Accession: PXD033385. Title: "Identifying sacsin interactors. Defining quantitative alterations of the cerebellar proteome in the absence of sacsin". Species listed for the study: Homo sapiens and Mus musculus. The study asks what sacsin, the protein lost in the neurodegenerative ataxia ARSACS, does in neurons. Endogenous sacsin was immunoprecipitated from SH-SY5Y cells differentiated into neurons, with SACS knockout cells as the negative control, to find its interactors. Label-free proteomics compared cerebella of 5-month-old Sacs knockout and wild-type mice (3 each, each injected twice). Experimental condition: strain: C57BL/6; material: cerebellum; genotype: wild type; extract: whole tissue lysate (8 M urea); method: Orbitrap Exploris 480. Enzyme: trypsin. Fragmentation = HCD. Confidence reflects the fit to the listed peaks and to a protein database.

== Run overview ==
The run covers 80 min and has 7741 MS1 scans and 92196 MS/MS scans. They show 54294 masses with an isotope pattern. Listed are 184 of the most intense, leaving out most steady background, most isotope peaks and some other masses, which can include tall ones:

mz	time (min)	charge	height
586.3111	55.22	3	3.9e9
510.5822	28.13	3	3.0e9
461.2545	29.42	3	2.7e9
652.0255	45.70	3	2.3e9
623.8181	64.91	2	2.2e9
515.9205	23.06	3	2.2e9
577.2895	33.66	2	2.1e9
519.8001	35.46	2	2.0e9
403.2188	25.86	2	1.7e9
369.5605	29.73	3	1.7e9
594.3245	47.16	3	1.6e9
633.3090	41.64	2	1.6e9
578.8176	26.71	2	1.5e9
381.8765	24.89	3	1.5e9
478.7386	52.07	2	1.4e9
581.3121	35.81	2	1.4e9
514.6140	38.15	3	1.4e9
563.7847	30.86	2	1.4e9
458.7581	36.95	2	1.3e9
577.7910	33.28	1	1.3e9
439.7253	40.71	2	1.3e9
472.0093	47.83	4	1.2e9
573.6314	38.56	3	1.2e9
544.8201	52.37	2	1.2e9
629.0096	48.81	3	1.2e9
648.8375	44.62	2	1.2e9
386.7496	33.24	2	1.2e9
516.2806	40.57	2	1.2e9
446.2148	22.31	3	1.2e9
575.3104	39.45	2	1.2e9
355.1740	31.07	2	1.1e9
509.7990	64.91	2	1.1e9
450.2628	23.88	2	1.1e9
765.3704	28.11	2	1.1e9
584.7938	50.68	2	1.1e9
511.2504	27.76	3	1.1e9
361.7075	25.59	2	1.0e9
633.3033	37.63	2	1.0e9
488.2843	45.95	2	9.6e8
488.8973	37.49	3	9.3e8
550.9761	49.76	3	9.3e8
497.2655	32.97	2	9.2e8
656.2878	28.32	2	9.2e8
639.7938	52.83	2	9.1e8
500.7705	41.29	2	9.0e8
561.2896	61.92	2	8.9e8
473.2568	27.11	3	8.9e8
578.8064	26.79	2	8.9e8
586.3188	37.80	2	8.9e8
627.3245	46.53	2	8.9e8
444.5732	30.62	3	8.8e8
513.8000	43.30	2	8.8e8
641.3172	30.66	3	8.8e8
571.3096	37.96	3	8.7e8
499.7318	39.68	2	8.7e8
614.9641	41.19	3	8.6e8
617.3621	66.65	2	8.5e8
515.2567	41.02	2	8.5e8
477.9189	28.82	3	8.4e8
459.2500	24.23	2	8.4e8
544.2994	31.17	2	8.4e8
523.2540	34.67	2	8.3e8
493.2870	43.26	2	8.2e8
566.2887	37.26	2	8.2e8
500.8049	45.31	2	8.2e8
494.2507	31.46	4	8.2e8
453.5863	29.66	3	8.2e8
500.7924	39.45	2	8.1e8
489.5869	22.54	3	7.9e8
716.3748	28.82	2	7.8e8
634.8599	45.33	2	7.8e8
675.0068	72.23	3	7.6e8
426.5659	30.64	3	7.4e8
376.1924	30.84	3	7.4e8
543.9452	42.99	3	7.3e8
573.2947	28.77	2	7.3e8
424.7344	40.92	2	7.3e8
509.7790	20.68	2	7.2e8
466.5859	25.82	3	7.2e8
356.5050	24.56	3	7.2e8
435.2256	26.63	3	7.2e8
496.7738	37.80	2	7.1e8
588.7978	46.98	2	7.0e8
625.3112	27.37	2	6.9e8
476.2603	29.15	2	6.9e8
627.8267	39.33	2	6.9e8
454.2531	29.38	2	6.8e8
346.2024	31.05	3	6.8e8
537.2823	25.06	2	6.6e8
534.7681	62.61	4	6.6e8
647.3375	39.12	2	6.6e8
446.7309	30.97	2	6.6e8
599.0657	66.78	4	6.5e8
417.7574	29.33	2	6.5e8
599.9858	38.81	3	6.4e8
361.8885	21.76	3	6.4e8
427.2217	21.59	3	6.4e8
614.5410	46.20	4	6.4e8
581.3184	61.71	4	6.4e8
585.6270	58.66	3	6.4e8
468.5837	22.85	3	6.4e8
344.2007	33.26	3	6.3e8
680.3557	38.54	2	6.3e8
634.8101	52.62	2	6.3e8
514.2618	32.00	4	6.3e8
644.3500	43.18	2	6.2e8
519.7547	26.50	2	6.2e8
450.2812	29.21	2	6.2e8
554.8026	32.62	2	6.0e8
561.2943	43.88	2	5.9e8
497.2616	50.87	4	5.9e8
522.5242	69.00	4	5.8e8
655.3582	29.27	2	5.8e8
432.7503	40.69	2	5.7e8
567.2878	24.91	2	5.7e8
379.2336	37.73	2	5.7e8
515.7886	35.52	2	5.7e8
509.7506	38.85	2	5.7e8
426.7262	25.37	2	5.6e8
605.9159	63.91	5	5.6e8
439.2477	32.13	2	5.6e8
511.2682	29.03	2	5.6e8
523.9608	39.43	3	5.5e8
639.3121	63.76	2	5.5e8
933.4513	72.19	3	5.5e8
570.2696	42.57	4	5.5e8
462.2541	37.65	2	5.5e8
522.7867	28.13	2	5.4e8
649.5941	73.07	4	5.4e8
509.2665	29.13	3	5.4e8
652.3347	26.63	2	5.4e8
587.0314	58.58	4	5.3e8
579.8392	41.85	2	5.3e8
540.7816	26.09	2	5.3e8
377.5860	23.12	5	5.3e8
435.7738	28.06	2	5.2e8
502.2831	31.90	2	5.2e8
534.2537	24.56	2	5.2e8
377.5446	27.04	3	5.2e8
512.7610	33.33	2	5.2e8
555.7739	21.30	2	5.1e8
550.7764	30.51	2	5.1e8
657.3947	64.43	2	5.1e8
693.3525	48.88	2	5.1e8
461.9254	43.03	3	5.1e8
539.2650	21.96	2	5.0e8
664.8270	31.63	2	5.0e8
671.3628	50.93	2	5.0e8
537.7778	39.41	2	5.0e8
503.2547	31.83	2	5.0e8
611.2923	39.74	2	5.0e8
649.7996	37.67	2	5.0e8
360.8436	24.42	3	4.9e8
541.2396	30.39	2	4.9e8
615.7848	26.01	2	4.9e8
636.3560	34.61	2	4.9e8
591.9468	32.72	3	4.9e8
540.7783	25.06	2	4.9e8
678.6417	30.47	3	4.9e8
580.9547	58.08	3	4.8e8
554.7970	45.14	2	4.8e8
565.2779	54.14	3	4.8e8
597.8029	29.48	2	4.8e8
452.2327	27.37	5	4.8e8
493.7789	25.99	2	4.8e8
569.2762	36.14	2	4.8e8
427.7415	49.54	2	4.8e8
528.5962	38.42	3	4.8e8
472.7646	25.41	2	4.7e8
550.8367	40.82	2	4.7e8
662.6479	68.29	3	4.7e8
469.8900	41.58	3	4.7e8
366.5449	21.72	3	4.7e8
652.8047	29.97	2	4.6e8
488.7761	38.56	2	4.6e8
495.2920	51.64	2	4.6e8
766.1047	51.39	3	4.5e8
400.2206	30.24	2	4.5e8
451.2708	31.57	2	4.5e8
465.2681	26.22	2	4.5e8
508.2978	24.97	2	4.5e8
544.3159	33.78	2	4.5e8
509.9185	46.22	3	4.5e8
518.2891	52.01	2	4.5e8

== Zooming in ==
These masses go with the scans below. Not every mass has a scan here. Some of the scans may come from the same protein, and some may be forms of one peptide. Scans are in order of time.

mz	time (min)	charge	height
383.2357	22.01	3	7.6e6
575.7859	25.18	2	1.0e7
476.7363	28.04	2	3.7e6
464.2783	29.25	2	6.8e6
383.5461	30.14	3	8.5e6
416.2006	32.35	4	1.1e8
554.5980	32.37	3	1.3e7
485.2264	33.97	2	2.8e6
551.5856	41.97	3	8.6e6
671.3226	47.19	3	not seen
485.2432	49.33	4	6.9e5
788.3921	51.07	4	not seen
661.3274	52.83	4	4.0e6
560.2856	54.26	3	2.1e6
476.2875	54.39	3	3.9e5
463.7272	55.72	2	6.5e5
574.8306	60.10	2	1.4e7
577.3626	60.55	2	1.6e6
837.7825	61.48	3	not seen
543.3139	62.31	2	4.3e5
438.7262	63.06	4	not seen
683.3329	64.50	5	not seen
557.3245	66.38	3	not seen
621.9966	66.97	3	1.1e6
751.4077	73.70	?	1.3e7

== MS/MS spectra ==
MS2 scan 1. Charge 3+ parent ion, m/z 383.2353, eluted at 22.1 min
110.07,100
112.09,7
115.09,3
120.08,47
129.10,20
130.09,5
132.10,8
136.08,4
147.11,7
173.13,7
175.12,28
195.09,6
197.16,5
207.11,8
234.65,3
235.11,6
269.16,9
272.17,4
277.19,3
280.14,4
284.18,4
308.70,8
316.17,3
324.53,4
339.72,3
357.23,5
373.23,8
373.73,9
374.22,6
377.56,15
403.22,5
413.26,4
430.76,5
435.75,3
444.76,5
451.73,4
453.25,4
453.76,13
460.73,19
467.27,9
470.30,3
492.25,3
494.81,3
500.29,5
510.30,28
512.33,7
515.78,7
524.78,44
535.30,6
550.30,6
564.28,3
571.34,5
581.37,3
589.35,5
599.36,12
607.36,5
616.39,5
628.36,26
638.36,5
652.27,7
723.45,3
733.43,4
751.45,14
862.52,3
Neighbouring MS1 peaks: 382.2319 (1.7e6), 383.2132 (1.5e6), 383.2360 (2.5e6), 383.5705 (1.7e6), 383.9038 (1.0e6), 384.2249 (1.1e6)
Sequence: KLSRLPPSHL, 0.99
Source protein: D-amino-acid oxidase (Dao, P18894)
Fragment assignments: 110.07 immonium H | 112.09 immonium R-NH3 | 132.10 y1 | 234.65 b4-NH3²⁺ | 269.16 y2 | 339.72 b6-NH3²⁺ | 377.56 prec-NH3³⁺ | 444.76 y8-H2O²⁺ | 453.25 y4 | 453.76 y8²⁺ | 470.30 int(LSRL) | 500.29 b9-NH3²⁺ | 510.30 y9²⁺ | 550.30 y5 | 581.37 b5-NH3 | 862.52 b8-NH3

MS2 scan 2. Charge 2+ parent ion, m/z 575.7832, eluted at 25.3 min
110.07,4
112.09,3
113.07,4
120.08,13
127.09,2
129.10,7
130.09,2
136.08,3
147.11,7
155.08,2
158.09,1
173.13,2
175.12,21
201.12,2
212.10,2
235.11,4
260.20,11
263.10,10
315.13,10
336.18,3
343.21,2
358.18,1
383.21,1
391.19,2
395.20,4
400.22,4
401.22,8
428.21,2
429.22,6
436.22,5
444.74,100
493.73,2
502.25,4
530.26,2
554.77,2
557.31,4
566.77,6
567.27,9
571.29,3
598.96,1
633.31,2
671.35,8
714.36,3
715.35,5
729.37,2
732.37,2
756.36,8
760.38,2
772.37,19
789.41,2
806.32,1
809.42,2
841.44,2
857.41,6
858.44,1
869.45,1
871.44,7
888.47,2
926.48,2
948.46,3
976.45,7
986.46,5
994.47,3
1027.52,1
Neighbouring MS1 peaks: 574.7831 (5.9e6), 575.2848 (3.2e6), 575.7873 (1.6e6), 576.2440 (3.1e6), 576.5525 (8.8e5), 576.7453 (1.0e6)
Sequence: FDVGGQRSER, 0.99
Source protein: Guanine nucleotide-binding protein G(o) subunit alpha (Gnao1, P18872) (or a close relative)
Fragment assignments: 112.09 immonium R-NH3 | 120.08 immonium F | 158.09 y1-NH3 | 175.12 y1 | 235.11 a2 | 263.10 b2 | 358.18 y6-NH3²⁺ | 391.19 y3 | 395.20 y7²⁺ | 436.22 y8-NH3²⁺ | 444.74 y8²⁺ | 493.73 y9-NH3²⁺ | 502.25 y9²⁺ | 530.26 y4-NH3 | 566.77 prec-H2O²⁺ | 567.27 prec-NH3²⁺ | 714.36 y6-H2O | 715.35 y6-NH3 | 732.37 y6 | 760.38 b7 | 772.37 y7-NH3 | 789.41 y7 | 871.44 y8-NH3 | 888.47 y8 | 948.46 a9 | 976.45 b9 | 986.46 y9-NH3

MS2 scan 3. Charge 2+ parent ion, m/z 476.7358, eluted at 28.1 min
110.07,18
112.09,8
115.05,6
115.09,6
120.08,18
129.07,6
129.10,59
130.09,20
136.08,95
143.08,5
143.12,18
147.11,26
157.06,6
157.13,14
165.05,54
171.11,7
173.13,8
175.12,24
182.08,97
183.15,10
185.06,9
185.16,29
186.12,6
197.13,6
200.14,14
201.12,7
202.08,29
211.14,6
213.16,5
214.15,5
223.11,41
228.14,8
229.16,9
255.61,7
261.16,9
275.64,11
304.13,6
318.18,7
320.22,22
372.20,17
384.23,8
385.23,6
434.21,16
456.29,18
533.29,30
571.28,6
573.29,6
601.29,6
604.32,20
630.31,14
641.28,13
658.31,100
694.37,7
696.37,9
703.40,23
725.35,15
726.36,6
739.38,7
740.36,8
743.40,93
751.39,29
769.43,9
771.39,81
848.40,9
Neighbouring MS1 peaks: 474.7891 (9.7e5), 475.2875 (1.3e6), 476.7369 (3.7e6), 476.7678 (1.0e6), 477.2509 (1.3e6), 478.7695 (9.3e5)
Sequence: NLRGC(cam)GLY, 0.99
Source protein: Guanine nucleotide-binding protein G(o) subunit alpha (Gnao1, P18872)
Fragment assignments: 112.09 immonium R-NH3 | 136.08 immonium Y | 182.08 y1 | 200.14 a2 | 228.14 b2 | 384.23 b3 | 573.29 a5 | 601.29 b5 | 630.31 a6 | 641.28 b6-NH3 | 658.31 b6 | 743.40 a7 | 771.39 b7

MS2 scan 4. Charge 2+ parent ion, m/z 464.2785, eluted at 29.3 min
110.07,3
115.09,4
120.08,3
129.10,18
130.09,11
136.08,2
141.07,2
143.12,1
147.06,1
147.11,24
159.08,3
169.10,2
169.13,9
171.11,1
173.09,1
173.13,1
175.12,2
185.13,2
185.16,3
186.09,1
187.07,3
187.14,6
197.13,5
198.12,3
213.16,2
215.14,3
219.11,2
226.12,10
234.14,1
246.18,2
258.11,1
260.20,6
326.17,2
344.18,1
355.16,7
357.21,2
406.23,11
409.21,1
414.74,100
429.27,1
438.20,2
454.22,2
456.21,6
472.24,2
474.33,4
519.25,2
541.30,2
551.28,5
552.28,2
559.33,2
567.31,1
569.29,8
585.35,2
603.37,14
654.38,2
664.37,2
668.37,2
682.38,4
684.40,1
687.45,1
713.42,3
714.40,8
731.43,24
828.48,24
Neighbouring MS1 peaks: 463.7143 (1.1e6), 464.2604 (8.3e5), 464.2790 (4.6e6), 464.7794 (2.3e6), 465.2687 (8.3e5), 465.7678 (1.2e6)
Sequence: VPQETLLK, 0.99
Source protein: Selenide, water dikinase 2 (Sephs2, P97364)
Fragment assignments: 129.10 y1-H2O | 130.09 y1-NH3 | 147.11 y1 | 169.13 a2 | 187.14 int(TL-CO) | 197.13 b2 | 198.12 int(PQ-CO) | 215.14 int(TL) | 226.12 int(PQ) | 258.11 int(QE) | 260.20 y2 | 326.17 int(ETL-H2O) | 344.18 int(ETL) | 355.16 int(PQE) | 357.21 y6-H2O²⁺ | 406.23 y7-NH3²⁺ | 414.74 y7²⁺ | 456.21 int(PQET) | 472.24 int(QETL) | 474.33 y4 | 569.29 int(PQETL) | 603.37 y5 | 668.37 b6 | 682.38 int(PQETLL) | 713.42 y6-H2O | 714.40 y6-NH3 | 731.43 y6 | 828.48 y7

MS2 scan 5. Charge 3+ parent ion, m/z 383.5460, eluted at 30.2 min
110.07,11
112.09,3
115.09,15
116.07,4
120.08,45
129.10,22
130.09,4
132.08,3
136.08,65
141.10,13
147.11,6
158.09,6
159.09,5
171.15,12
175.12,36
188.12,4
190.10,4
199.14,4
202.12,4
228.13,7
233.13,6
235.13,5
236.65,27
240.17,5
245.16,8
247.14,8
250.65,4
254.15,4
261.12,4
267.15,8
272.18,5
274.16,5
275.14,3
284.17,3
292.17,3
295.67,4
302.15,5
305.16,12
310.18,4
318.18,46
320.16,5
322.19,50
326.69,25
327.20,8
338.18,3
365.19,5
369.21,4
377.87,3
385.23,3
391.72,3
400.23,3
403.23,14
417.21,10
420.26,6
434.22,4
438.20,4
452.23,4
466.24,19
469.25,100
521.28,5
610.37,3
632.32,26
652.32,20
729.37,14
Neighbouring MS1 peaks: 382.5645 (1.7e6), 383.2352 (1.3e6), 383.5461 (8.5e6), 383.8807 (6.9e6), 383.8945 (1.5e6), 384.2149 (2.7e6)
Sequence: KKYPYFFR, 0.99
Source protein: Gamma-aminobutyric acid type B receptor subunit 2 (Gabbr2, Q80T41)
Fragment assignments: 112.09 immonium R-NH3 | 120.08 immonium F | 129.10 b2²⁺ | 136.08 immonium Y | 158.09 y1-NH3 | 175.12 y1 | 202.12 b3-NH3²⁺ | 233.13 int(YP-CO) | 235.13 y3²⁺ | 240.17 b2-NH3 | 250.65 b4-NH3²⁺ | 261.12 int(YP) | 292.17 int(KY) | 305.16 y2-NH3 | 322.19 y2 | 365.19 y5²⁺ | 377.87 prec-NH3³⁺ | 403.23 b3-NH3 | 420.26 b3 | 452.23 y3-NH3 | 469.25 y3 | 632.32 y4 | 729.37 y5

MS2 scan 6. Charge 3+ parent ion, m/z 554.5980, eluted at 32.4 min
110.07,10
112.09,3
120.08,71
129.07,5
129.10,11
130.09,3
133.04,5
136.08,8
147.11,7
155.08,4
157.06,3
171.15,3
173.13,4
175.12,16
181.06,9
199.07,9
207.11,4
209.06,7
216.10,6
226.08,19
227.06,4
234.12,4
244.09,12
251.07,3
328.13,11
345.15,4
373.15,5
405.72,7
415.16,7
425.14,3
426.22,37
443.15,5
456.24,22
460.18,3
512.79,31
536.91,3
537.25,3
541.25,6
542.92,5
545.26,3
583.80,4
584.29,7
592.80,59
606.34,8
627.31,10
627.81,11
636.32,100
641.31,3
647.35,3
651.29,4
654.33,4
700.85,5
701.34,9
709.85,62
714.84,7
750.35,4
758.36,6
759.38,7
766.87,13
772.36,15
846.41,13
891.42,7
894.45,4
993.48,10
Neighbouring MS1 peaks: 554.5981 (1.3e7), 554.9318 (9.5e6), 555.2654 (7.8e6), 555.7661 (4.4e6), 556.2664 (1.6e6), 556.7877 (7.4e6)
Sequence: ENFSC(cam)LTRLDHNR, 0.99
Source protein: Malate dehydrogenase, cytoplasmic (Mdh1, P14152)
Fragment assignments: 110.07 immonium H | 112.09 immonium R-NH3 | 120.08 immonium F | 133.04 immonium C(cam) | 175.12 y1 | 216.10 a2 | 226.08 b2-H2O | 227.06 b2-NH3 | 244.09 b2 | 373.15 b3-H2O | 405.72 y6²⁺ | 426.22 y3 | 456.24 y7²⁺ | 460.18 b4-H2O | 512.79 y8²⁺ | 541.25 y4 | 583.80 y9-H2O²⁺ | 584.29 y9-NH3²⁺ | 592.80 y9²⁺ | 627.31 y10-H2O²⁺ | 627.81 y10-NH3²⁺ | 636.32 y10²⁺ | 654.33 y5 | 700.85 y11-H2O²⁺ | 701.34 y11-NH3²⁺ | 709.85 y11²⁺ | 758.36 y12-NH3²⁺ | 766.87 y12²⁺ | 894.45 y7-NH3

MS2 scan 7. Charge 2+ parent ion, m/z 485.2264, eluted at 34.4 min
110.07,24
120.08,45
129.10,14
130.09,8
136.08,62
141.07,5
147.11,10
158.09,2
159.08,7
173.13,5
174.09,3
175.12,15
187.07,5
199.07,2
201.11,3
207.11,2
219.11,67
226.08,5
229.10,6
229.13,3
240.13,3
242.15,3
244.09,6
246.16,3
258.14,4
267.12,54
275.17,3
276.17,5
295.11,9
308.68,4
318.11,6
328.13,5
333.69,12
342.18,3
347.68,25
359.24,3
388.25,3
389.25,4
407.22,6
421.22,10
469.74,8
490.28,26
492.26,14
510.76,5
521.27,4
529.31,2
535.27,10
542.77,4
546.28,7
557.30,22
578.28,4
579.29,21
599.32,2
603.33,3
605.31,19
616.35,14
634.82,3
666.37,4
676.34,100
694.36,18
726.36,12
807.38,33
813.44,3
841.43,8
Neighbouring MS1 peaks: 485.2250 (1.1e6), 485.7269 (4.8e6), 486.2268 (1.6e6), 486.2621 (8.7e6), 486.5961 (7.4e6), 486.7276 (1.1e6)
Sequence: ENFSCLTR, 0.95
Source protein: Malate dehydrogenase, cytoplasmic (Mdh1, P14152)
Fragment assignments: 120.08 immonium F | 158.09 y1-NH3 | 175.12 y1 | 226.08 b2-H2O | 244.09 b2 | 276.17 y2 | 389.25 y3 | 492.26 y4 | 579.29 y5 | 726.36 y6

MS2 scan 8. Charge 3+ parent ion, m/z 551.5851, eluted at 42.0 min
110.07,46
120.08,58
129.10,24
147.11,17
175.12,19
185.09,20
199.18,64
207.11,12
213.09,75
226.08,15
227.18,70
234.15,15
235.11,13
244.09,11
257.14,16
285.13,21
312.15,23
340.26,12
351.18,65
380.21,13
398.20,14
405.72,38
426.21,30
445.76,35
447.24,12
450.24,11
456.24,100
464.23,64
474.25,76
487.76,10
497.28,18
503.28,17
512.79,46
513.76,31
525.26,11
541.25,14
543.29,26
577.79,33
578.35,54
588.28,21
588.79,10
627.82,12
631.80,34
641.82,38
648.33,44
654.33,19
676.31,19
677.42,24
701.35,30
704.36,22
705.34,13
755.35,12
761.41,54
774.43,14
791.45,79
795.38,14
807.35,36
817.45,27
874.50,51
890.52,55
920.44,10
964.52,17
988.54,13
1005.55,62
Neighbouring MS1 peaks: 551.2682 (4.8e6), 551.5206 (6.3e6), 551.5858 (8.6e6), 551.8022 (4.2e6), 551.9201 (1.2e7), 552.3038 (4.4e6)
Against scan 6, this peptide measures about 9.04 Da lighter. The peaks in common include scan 6's b2, y1, y4, y5, y6²⁺, y7²⁺ and y8²⁺. Shifted by that mass, divided by the ion's charge: scan 6's y9²⁺ to 588.28, y10²⁺ to 631.80, y11²⁺ to 705.34.
Sequence: ENFSC(triox)LTRLDHNR, 0.90
Source protein: Malate dehydrogenase, cytoplasmic (Mdh1, P14152)
Fragment assignments: 110.07 immonium H | 120.08 immonium F | 175.12 y1 | 226.08 b2-H2O | 244.09 b2 | 405.72 y6²⁺ | 447.24 y7-H2O²⁺ | 456.24 y7²⁺ | 512.79 y8²⁺ | 541.25 y4 | 588.28 y9²⁺ | 631.80 y10²⁺ | 654.33 y5 | 705.34 y11²⁺

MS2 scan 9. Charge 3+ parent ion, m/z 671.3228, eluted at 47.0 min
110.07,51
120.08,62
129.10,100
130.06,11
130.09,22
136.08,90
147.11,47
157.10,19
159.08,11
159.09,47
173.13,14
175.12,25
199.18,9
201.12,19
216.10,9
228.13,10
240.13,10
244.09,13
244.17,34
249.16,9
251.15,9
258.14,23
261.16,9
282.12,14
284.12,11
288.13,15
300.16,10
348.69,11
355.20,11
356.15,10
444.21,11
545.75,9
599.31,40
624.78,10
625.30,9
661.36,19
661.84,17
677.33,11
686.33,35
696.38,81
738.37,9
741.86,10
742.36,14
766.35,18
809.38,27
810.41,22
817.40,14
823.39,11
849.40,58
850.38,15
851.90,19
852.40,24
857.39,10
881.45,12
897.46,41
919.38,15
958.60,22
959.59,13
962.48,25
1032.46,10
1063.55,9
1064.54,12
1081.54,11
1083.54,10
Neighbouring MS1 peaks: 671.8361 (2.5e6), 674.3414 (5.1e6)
Sequence: VTNEYNESLLYSPEEPK, 0.99
Source protein: NAD kinase 2, mitochondrial (Nadk2, Q8C5H8)
Fragment assignments: 129.10 y1-H2O | 130.09 y1-NH3 | 136.08 immonium Y | 147.11 y1 | 173.13 a2 | 201.12 b2 | 244.17 y2 | 300.16 y5²⁺ | 355.20 y3-H2O | 356.15 int(PEE) | 444.21 b4 | 599.31 y5 | 686.33 y6 | 849.40 y7 | 919.38 b8-H2O | 962.48 y8 | 1032.46 b9-H2O

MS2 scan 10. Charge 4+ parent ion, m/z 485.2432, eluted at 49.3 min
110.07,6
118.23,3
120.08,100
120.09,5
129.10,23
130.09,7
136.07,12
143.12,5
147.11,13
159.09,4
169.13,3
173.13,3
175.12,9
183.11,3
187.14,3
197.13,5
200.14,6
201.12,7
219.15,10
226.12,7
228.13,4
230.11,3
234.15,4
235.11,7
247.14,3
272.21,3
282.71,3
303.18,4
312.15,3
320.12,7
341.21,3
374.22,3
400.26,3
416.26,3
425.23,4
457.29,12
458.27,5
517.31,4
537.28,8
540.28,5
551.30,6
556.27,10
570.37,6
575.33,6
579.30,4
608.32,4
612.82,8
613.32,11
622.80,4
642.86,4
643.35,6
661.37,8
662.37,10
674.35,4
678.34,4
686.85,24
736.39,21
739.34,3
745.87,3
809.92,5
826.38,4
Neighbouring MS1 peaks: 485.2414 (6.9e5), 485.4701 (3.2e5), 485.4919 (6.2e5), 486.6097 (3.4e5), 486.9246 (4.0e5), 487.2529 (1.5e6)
Sequence: FGDFVWRSEDELGPRK, 0.90
Source protein: Astrotactin-2 (Astn2, Q80Z10)
Fragment assignments: 120.08 immonium F | 129.10 y1-H2O | 130.09 y1-NH3 | 147.11 y1 | 159.09 immonium W | 219.15 int(FV-CO) | 247.14 int(FV) | 320.12 b3 | 457.29 y4 | 540.28 y13³⁺ | 570.37 y5 | 686.85 y11²⁺ | 736.39 y12²⁺ | 809.92 y13²⁺

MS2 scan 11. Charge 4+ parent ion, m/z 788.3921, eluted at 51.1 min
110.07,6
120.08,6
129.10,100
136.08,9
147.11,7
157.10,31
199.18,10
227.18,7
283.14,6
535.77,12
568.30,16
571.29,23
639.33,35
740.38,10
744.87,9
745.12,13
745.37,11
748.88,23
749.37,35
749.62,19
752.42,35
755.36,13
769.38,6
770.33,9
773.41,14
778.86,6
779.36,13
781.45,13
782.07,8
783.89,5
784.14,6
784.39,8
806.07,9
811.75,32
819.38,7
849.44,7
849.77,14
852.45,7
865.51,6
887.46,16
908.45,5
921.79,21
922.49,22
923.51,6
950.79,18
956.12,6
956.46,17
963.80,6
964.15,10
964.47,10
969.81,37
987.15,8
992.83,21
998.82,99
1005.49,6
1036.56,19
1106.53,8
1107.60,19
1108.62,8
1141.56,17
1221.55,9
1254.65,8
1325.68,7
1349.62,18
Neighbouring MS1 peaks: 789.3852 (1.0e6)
Sequence: KPRCCTGPQGLLPRYSESQAEGQEQLFK, 0.60; or something else, 0.40
Source protein: Intermembrane lipid transfer protein VPS13D (VPS13D, Q5THJ4, Homo sapiens), if the peptide is right
Fragment assignments: 120.08 immonium F | 129.10 y1-H2O | 136.08 immonium Y | 147.11 y1 | 571.29 b11²⁺ | 783.89 prec-H2O⁴⁺ | 784.14 prec-NH3⁴⁺ | 784.39 prec-NH3⁴⁺ M+1 | 849.44 y7 | 1005.49 y17²⁺ | 1141.56 b11 | 1254.65 b12

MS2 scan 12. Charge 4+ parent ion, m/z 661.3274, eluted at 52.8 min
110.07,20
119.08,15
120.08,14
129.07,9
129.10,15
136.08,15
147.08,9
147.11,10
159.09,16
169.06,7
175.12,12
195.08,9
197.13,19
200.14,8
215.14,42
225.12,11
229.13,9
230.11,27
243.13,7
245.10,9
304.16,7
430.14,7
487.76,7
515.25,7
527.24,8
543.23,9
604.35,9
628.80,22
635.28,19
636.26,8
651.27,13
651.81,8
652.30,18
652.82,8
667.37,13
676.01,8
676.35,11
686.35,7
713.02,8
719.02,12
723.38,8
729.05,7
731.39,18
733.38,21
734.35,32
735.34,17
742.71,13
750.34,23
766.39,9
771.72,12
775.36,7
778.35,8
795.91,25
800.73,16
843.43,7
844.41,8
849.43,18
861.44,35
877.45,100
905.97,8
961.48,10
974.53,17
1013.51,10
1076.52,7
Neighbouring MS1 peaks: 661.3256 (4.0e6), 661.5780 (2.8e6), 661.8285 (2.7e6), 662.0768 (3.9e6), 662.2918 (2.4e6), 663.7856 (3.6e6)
Sequence: ELSSAESQLHDTQELLQEETRAK, 0.99
Source protein: Myosin-14 (Myh14, Q6URW6)
Fragment assignments: 110.07 immonium H | 129.10 y1-H2O | 147.11 y1 | 200.14 y2-H2O | 215.14 a2 | 225.12 b2-H2O | 243.13 b2 | 487.76 y8²⁺ | 676.01 y17³⁺ | 676.35 y17³⁺ M+1 | 719.02 y18³⁺ | 723.38 y12²⁺ | 733.38 y6 | 742.71 y19³⁺ | 771.72 y20³⁺ | 778.35 b14²⁺ | 800.73 y21³⁺ | 843.43 y7-H2O | 844.41 y7-NH3 | 849.43 y14²⁺ | 861.44 y7 | 905.97 y15²⁺ | 961.48 y16-NH3²⁺ | 974.53 y8 | 1013.51 y17²⁺

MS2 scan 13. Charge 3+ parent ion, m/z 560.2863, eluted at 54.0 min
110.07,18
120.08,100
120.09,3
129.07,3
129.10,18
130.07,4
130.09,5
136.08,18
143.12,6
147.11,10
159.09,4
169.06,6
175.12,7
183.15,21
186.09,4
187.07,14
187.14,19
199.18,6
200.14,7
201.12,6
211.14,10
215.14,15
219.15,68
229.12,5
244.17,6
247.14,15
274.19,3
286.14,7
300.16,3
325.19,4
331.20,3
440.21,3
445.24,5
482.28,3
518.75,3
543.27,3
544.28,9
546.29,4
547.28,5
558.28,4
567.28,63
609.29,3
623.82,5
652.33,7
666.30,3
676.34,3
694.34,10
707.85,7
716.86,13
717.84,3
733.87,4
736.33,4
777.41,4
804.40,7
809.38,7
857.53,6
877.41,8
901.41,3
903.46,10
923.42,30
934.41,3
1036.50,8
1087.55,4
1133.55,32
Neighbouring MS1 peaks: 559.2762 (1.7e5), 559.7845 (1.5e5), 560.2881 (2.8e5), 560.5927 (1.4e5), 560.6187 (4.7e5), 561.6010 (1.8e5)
Sequence: FVEGLPINDFS(fo)REK, 0.80; or something else, 0.20
Source protein: Malate dehydrogenase, cytoplasmic (Mdh1, P14152), if the peptide is right
Fragment assignments: 120.08 immonium F | 129.10 y1-H2O | 130.09 y1-NH3 | 147.11 y1 | 169.06 int(EG-H2O) | 183.15 int(LP-CO) | 187.07 int(EG) | 201.12 int(VE-CO) | 211.14 int(LP) | 219.15 a2 | 229.12 int(VE) | 247.14 b2 | 286.14 int(VEG) | 440.21 int(PIND) | 518.75 y8²⁺ | 546.29 b5 | 547.28 y4 | 558.28 y9-H2O²⁺ | 567.28 y9²⁺ | 623.82 y10²⁺ | 652.33 y11²⁺ | 676.34 y5-H2O | 694.34 y5 | 707.85 y12-H2O²⁺ | 716.86 y12²⁺ | 809.38 y6 | 923.42 y7 | 1036.50 y8 | 1133.55 y9

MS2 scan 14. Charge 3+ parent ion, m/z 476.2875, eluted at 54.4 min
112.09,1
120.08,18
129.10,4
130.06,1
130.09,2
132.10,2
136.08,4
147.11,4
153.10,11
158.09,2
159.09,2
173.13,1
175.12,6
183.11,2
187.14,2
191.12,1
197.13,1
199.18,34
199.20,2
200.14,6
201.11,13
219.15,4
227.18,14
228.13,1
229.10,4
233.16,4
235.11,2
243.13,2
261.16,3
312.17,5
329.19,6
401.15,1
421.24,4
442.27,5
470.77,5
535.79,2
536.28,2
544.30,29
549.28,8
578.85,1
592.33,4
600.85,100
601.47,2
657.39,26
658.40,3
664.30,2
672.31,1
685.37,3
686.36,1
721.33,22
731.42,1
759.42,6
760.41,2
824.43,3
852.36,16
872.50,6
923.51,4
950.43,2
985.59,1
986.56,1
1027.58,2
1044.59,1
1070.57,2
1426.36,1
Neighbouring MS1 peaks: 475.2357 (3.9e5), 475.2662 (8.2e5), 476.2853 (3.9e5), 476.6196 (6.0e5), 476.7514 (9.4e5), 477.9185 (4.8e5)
Sequence: LLLFVRNELPGR, 0.99
Source protein: Astrotactin-2 (Astn2, Q80Z10)
Fragment assignments: 112.09 immonium R-NH3 | 120.08 immonium F | 158.09 y1-NH3 | 175.12 y1 | 199.18 a2 | 227.18 b2 | 233.16 int(LF-CO) | 243.13 int(EL) | 261.16 int(LF) | 312.17 y3-NH3 | 329.19 y3 | 421.24 y7²⁺ | 442.27 y4 | 470.77 y8²⁺ | 535.79 y9-NH3²⁺ | 544.30 y9²⁺ | 592.33 y10-NH3²⁺ | 600.85 y10²⁺ | 657.39 y11²⁺ | 685.37 y6 | 824.43 y7-NH3 | 923.51 y8-NH3 | 985.59 b8 | 1070.57 y9-NH3

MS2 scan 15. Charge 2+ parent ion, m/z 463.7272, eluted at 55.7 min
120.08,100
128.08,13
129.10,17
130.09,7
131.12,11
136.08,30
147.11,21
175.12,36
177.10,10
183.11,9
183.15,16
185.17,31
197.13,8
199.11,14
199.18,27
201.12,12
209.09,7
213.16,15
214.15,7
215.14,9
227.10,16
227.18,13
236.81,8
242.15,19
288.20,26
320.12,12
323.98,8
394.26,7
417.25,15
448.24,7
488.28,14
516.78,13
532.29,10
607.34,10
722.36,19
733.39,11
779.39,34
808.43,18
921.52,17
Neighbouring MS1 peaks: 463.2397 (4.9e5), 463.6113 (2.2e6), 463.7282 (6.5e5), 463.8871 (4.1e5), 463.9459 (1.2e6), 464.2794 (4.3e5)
Sequence: FGDFVWR, 0.95
Source protein: Astrotactin-2 (Astn2, Q80Z10)
Fragment assignments: 120.08 immonium F | 175.12 y1 | 177.10 a2 | 320.12 b3 | 607.34 y4 | 722.36 y5 | 779.39 y6

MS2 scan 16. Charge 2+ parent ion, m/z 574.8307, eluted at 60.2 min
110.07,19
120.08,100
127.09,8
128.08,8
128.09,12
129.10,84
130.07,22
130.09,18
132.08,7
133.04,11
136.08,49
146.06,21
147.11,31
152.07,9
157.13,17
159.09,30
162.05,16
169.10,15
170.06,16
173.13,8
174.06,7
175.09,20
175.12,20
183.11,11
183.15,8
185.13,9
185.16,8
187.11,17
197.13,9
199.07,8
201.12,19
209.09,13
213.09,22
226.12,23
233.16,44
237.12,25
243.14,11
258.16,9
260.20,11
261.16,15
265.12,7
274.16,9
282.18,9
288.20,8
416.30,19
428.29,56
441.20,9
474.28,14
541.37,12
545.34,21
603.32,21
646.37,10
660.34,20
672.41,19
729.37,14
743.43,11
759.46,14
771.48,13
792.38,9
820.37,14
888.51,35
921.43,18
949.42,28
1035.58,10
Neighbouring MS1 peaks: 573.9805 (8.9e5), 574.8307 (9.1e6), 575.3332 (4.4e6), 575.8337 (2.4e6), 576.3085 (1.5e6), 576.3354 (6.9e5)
Sequence: LFEISDVVVK, 0.99
Source protein: Phenylalanine--tRNA ligase beta subunit (Farsb, Q9WUA2)
Fragment assignments: 120.08 immonium F | 129.10 y1-H2O | 130.09 y1-NH3 | 147.11 y1 | 233.16 a2 | 261.16 b2 | 646.37 y6 | 759.46 y7 | 888.51 y8 | 1035.58 y9
Further peaks fit a co-eluting peptide: RFGLEGC(cam)EVMIPALK [z=3] - 260.20 y2 | 428.29 y4 | 474.28 b4 | 541.37 y5 | 603.32 b5 | 660.34 b6 | 672.41 y6 | 771.48 y7 | 820.37 b7 | 949.42 b8

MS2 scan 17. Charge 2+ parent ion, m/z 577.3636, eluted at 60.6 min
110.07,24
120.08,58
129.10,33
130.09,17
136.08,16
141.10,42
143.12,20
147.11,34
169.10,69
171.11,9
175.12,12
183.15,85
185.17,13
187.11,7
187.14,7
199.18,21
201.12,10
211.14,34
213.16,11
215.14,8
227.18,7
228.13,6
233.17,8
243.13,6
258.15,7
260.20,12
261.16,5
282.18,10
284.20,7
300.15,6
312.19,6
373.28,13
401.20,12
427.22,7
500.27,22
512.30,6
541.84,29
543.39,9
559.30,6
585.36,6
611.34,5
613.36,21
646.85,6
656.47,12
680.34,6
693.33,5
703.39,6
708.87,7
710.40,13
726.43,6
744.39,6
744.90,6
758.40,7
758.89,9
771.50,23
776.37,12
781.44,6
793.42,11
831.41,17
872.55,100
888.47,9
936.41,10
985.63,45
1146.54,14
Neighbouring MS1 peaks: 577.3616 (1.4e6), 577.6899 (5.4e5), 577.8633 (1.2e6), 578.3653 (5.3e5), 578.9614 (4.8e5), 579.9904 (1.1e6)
Sequence: APITDIAVIIK, 0.99
Source protein: DENN domain-containing protein 4C (Dennd4c, A6H8H2)
Fragment assignments: 129.10 y1-H2O | 130.09 y1-NH3 | 141.10 a2 | 147.11 y1 | 169.10 b2 | 260.20 y2 | 282.18 b3 | 284.20 int(IAV) | 300.15 int(DIA) | 312.19 int(PIT) | 373.28 y3 | 401.20 int(TDIA) | 427.22 int(PITD) | 541.84 y10²⁺ | 543.39 y5 | 611.34 b6 | 656.47 y6 | 771.50 y7 | 781.44 b8 | 872.55 y8 | 985.63 y9

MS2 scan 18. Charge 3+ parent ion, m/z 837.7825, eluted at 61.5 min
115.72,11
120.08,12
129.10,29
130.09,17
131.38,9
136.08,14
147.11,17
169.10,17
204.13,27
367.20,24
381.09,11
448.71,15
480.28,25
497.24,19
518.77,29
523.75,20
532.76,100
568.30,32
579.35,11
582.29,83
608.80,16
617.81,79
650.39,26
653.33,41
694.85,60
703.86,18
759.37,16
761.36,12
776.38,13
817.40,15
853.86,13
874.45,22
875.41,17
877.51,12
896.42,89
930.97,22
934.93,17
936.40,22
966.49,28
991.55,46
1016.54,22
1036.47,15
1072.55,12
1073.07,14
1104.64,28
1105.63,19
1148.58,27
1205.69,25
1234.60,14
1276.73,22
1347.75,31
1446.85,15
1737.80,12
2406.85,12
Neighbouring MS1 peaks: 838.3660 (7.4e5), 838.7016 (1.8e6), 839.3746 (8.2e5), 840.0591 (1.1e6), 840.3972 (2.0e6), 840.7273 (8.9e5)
Sequence: ESTLGRDHPAVAATLNNLAVLYGK selected as M+1, 0.99
Source protein: Kinesin light chain 4 (Klc4, Q9DBS5)
Fragment assignments: 129.10 y1-H2O | 130.09 y1-NH3 | 136.08 immonium Y | 147.11 y1 | 169.10 int(PA) | 204.13 y2 | 367.20 y3 | 448.71 b8²⁺ | 480.28 y4 | 497.24 b9²⁺ | 523.75 b10-H2O²⁺ | 532.76 b10²⁺ | 579.35 y5 | 582.29 b11²⁺ | 608.80 b12-H2O²⁺ | 617.81 b12²⁺ | 650.39 y6 | 653.33 b13²⁺ | 694.85 b14-H2O²⁺ | 703.86 b14²⁺ | 759.37 b7 | 874.45 b17²⁺ | 877.51 y8 | 896.42 b8 | 930.97 b18²⁺ | 966.49 b19²⁺ | 991.55 y9 | 1104.64 y10 | 1205.69 y11 | 1234.60 b12 | 1276.73 y12 | 1347.75 y13 | 1446.85 y14

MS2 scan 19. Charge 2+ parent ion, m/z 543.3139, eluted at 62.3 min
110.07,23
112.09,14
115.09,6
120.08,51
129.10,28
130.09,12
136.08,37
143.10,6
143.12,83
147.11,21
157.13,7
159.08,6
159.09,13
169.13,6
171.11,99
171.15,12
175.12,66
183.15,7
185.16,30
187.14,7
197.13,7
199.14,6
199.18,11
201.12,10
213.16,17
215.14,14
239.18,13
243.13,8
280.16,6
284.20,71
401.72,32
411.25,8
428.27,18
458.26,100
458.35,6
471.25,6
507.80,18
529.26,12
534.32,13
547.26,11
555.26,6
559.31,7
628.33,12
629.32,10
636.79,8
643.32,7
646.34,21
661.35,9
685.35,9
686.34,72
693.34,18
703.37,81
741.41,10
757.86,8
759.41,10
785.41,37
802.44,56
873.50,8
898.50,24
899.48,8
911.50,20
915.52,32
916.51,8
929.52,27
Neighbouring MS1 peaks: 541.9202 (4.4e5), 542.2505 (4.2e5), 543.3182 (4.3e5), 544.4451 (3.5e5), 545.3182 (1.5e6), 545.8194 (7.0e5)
Sequence: AVLVGSMPRR, 0.99
Source protein: Malate dehydrogenase, cytoplasmic (Mdh1, P14152)
Fragment assignments: 112.09 immonium R-NH3 | 143.12 a2 | 171.11 b2 | 175.12 y1 | 185.16 int(VL-CO) | 213.16 int(VL) | 284.20 b3 | 401.72 y7²⁺ | 411.25 y3-NH3 | 428.27 y3 | 458.26 y8²⁺ | 507.80 y9²⁺ | 559.31 y4 | 629.32 y5-NH3 | 646.34 y5 | 686.34 y6-NH3 | 703.37 y6 | 785.41 y7-NH3 | 802.44 y7 | 898.50 y8-NH3 | 911.50 b9 | 915.52 y8

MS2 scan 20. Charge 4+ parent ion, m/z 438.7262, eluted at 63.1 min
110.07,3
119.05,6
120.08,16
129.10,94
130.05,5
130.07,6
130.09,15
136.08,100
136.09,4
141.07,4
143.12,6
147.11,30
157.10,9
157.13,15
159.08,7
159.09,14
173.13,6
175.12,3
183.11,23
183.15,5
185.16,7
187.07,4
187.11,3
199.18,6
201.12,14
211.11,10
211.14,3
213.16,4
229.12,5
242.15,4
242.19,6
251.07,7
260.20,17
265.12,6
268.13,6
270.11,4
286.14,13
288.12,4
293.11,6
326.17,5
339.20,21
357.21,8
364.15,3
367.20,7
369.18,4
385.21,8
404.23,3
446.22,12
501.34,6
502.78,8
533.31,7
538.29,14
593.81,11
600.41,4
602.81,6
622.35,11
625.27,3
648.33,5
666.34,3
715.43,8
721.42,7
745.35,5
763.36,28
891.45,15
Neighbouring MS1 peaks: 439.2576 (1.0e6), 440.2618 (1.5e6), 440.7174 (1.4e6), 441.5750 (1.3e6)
Sequence: EVGVYEALKDDSWLK, 0.99
Source protein: Malate dehydrogenase, cytoplasmic (Mdh1, P14152)
Fragment assignments: 129.10 y1-H2O | 130.09 y1-NH3 | 136.08 immonium Y | 147.11 y1 | 157.10 int(VG) | 159.09 immonium W | 201.12 a2 | 211.11 b2-H2O | 229.12 b2 | 242.19 y2-H2O | 260.20 y2 | 265.12 int(YE-CO) | 268.13 b3-H2O | 286.14 b3 | 293.11 int(YE) | 357.21 a4 | 364.15 int(YEA) | 367.20 b4-H2O | 385.21 b4 | 446.22 y7²⁺ | 502.78 y8²⁺ | 533.31 y4 | 538.29 y9²⁺ | 593.81 y10-H2O²⁺ | 602.81 y10²⁺ | 648.33 y5 | 745.35 y6-H2O | 763.36 y6 | 891.45 y7

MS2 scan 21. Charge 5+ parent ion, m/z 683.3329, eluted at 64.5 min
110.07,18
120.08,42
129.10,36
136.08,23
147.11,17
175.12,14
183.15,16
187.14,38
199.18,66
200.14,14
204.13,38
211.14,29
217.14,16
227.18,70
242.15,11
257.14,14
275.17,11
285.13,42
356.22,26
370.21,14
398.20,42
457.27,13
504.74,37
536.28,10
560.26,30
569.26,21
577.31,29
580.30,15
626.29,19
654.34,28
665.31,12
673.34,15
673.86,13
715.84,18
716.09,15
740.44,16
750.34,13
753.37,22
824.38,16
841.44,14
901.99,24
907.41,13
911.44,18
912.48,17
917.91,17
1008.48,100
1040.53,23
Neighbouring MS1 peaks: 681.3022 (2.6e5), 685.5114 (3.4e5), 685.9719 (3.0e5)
Sequence: unidentified

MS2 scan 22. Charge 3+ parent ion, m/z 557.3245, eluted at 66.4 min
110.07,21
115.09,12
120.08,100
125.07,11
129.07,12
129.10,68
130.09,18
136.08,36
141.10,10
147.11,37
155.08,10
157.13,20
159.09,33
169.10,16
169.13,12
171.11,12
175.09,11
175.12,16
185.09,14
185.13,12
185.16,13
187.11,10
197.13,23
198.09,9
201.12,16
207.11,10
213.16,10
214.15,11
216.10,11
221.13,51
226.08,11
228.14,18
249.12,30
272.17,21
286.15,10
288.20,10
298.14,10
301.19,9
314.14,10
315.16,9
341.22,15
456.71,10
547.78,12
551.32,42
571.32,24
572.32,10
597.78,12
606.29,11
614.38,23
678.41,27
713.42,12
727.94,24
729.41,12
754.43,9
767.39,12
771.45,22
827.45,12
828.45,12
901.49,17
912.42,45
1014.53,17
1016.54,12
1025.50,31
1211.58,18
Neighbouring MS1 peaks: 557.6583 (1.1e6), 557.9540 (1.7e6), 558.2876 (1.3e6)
Sequence: QSVQIPVFVMIRPR, 0.90
Source protein: Copper homeostasis protein cutC homolog (Cutc, Q9D8X1)
Fragment assignments: 120.08 immonium F | 175.12 y1 | 198.09 b2-H2O | 216.10 b2 | 272.17 y2 | 298.14 b3-NH3 | 315.16 b3 | 341.22 int(VQI) | 551.32 prec-H2O³⁺ | 614.38 y10²⁺ | 678.41 y11²⁺ | 727.94 y12²⁺ | 754.43 y6-NH3 | 771.45 y6 | 901.49 y7-NH3

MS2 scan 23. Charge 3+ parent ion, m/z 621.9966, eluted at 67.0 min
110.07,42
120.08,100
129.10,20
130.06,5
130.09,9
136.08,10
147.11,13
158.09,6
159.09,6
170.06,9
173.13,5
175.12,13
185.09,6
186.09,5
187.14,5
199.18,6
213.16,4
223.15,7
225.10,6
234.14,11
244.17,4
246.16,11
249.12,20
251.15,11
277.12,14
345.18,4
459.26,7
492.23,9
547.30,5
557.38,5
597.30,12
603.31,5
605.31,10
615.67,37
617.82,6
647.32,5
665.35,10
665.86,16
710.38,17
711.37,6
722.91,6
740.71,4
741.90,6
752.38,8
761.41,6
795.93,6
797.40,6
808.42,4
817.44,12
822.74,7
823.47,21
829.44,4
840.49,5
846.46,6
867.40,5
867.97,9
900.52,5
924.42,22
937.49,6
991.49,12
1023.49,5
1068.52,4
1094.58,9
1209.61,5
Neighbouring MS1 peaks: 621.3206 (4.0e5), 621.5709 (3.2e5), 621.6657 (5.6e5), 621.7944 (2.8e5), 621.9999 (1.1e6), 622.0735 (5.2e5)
Sequence: QTLDRLLVGDFIEESK selected as M+1, 0.80; or Q(deam)TLDRLLVGDFIEESK, 0.10
Source protein: Intermembrane lipid transfer protein VPS13D (VPS13D, Q5THJ4, Homo sapiens)
Fragment assignments, assuming the first: 120.08 immonium F | 129.10 y1-H2O | 130.09 y1-NH3 | 147.11 y1 | 213.16 int(LV) | 234.14 y2 | 345.18 y3-H2O | 492.23 y4 | 547.30 b10-H2O²⁺ | 597.30 b5-NH3 | 605.31 y5 | 615.67 prec-H2O³⁺ | 710.38 b6-NH3 | 741.90 b13-H2O²⁺ | 752.38 y6 | 808.42 y14-H2O²⁺ | 817.44 y14²⁺ | 823.47 b7-NH3 | 840.49 b7 | 867.40 y7 | 867.97 y15²⁺ | 924.42 y8 | 1023.49 y9 | 1094.58 b10-NH3

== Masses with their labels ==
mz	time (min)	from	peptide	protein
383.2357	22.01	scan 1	KLSRLPPSHL	Dao
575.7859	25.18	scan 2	FDVGGQRSER	Gnao1 (or a close relative)
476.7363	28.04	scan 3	NLRGC(cam)GLY	Gnao1
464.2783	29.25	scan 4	VPQETLLK	Sephs2
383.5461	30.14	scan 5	KKYPYFFR	Gabbr2
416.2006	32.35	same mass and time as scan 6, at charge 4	ENFSC(cam)LTRLDHNR	Mdh1
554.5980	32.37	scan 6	ENFSC(cam)LTRLDHNR	Mdh1
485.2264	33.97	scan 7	ENFSCLTR	Mdh1
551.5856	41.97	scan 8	ENFSC(triox)LTRLDHNR	Mdh1
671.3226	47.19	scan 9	VTNEYNESLLYSPEEPK	Nadk2
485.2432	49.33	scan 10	FGDFVWRSEDELGPRK	Astn2
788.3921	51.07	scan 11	KPRCCTGPQGLLPRYSESQAEGQEQLFK (uncertain)	VPS13D, if the peptide is right
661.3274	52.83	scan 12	ELSSAESQLHDTQELLQEETRAK	Myh14
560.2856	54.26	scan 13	FVEGLPINDFS(fo)REK (uncertain)	Mdh1, if the peptide is right
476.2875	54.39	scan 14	LLLFVRNELPGR	Astn2
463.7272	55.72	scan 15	FGDFVWR	Astn2
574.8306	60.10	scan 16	LFEISDVVVK	Farsb
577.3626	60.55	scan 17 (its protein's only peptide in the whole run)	APITDIAVIIK	Dennd4c (rests on one peptide)
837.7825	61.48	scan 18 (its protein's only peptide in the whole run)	ESTLGRDHPAVAATLNNLAVLYGK selected as M+1	Klc4 (rests on one peptide)
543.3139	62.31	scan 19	AVLVGSMPRR	Mdh1
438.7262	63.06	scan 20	EVGVYEALKDDSWLK	Mdh1
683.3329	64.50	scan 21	unknown	-
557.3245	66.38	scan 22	QSVQIPVFVMIRPR	Cutc
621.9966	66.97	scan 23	QTLDRLLVGDFIEESK selected as M+1 (uncertain)	VPS13D
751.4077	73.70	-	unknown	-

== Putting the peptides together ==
- Scans 2 and 3: 2 peptides of Guanine nucleotide-binding protein G(o) subunit alpha (Gnao1, P18872). These scans cover residues 200-209 and 347-354 of its 354 residues. 1 of the peptides could also come from a close relative.
- Scans 6, 7, 8, 19 and 20: 4 peptides of Malate dehydrogenase, cytoplasmic (Mdh1, P14152). These scans cover residues 84-93, 150-162 and 206-220 of its 334 residues. Scan 13 may belong here too.
- Scans 10, 14 and 15: 3 peptides of Astrotactin-2 (Astn2, Q80Z10). These scans cover residues 131-142 and 1260-1275 of its 1352 residues.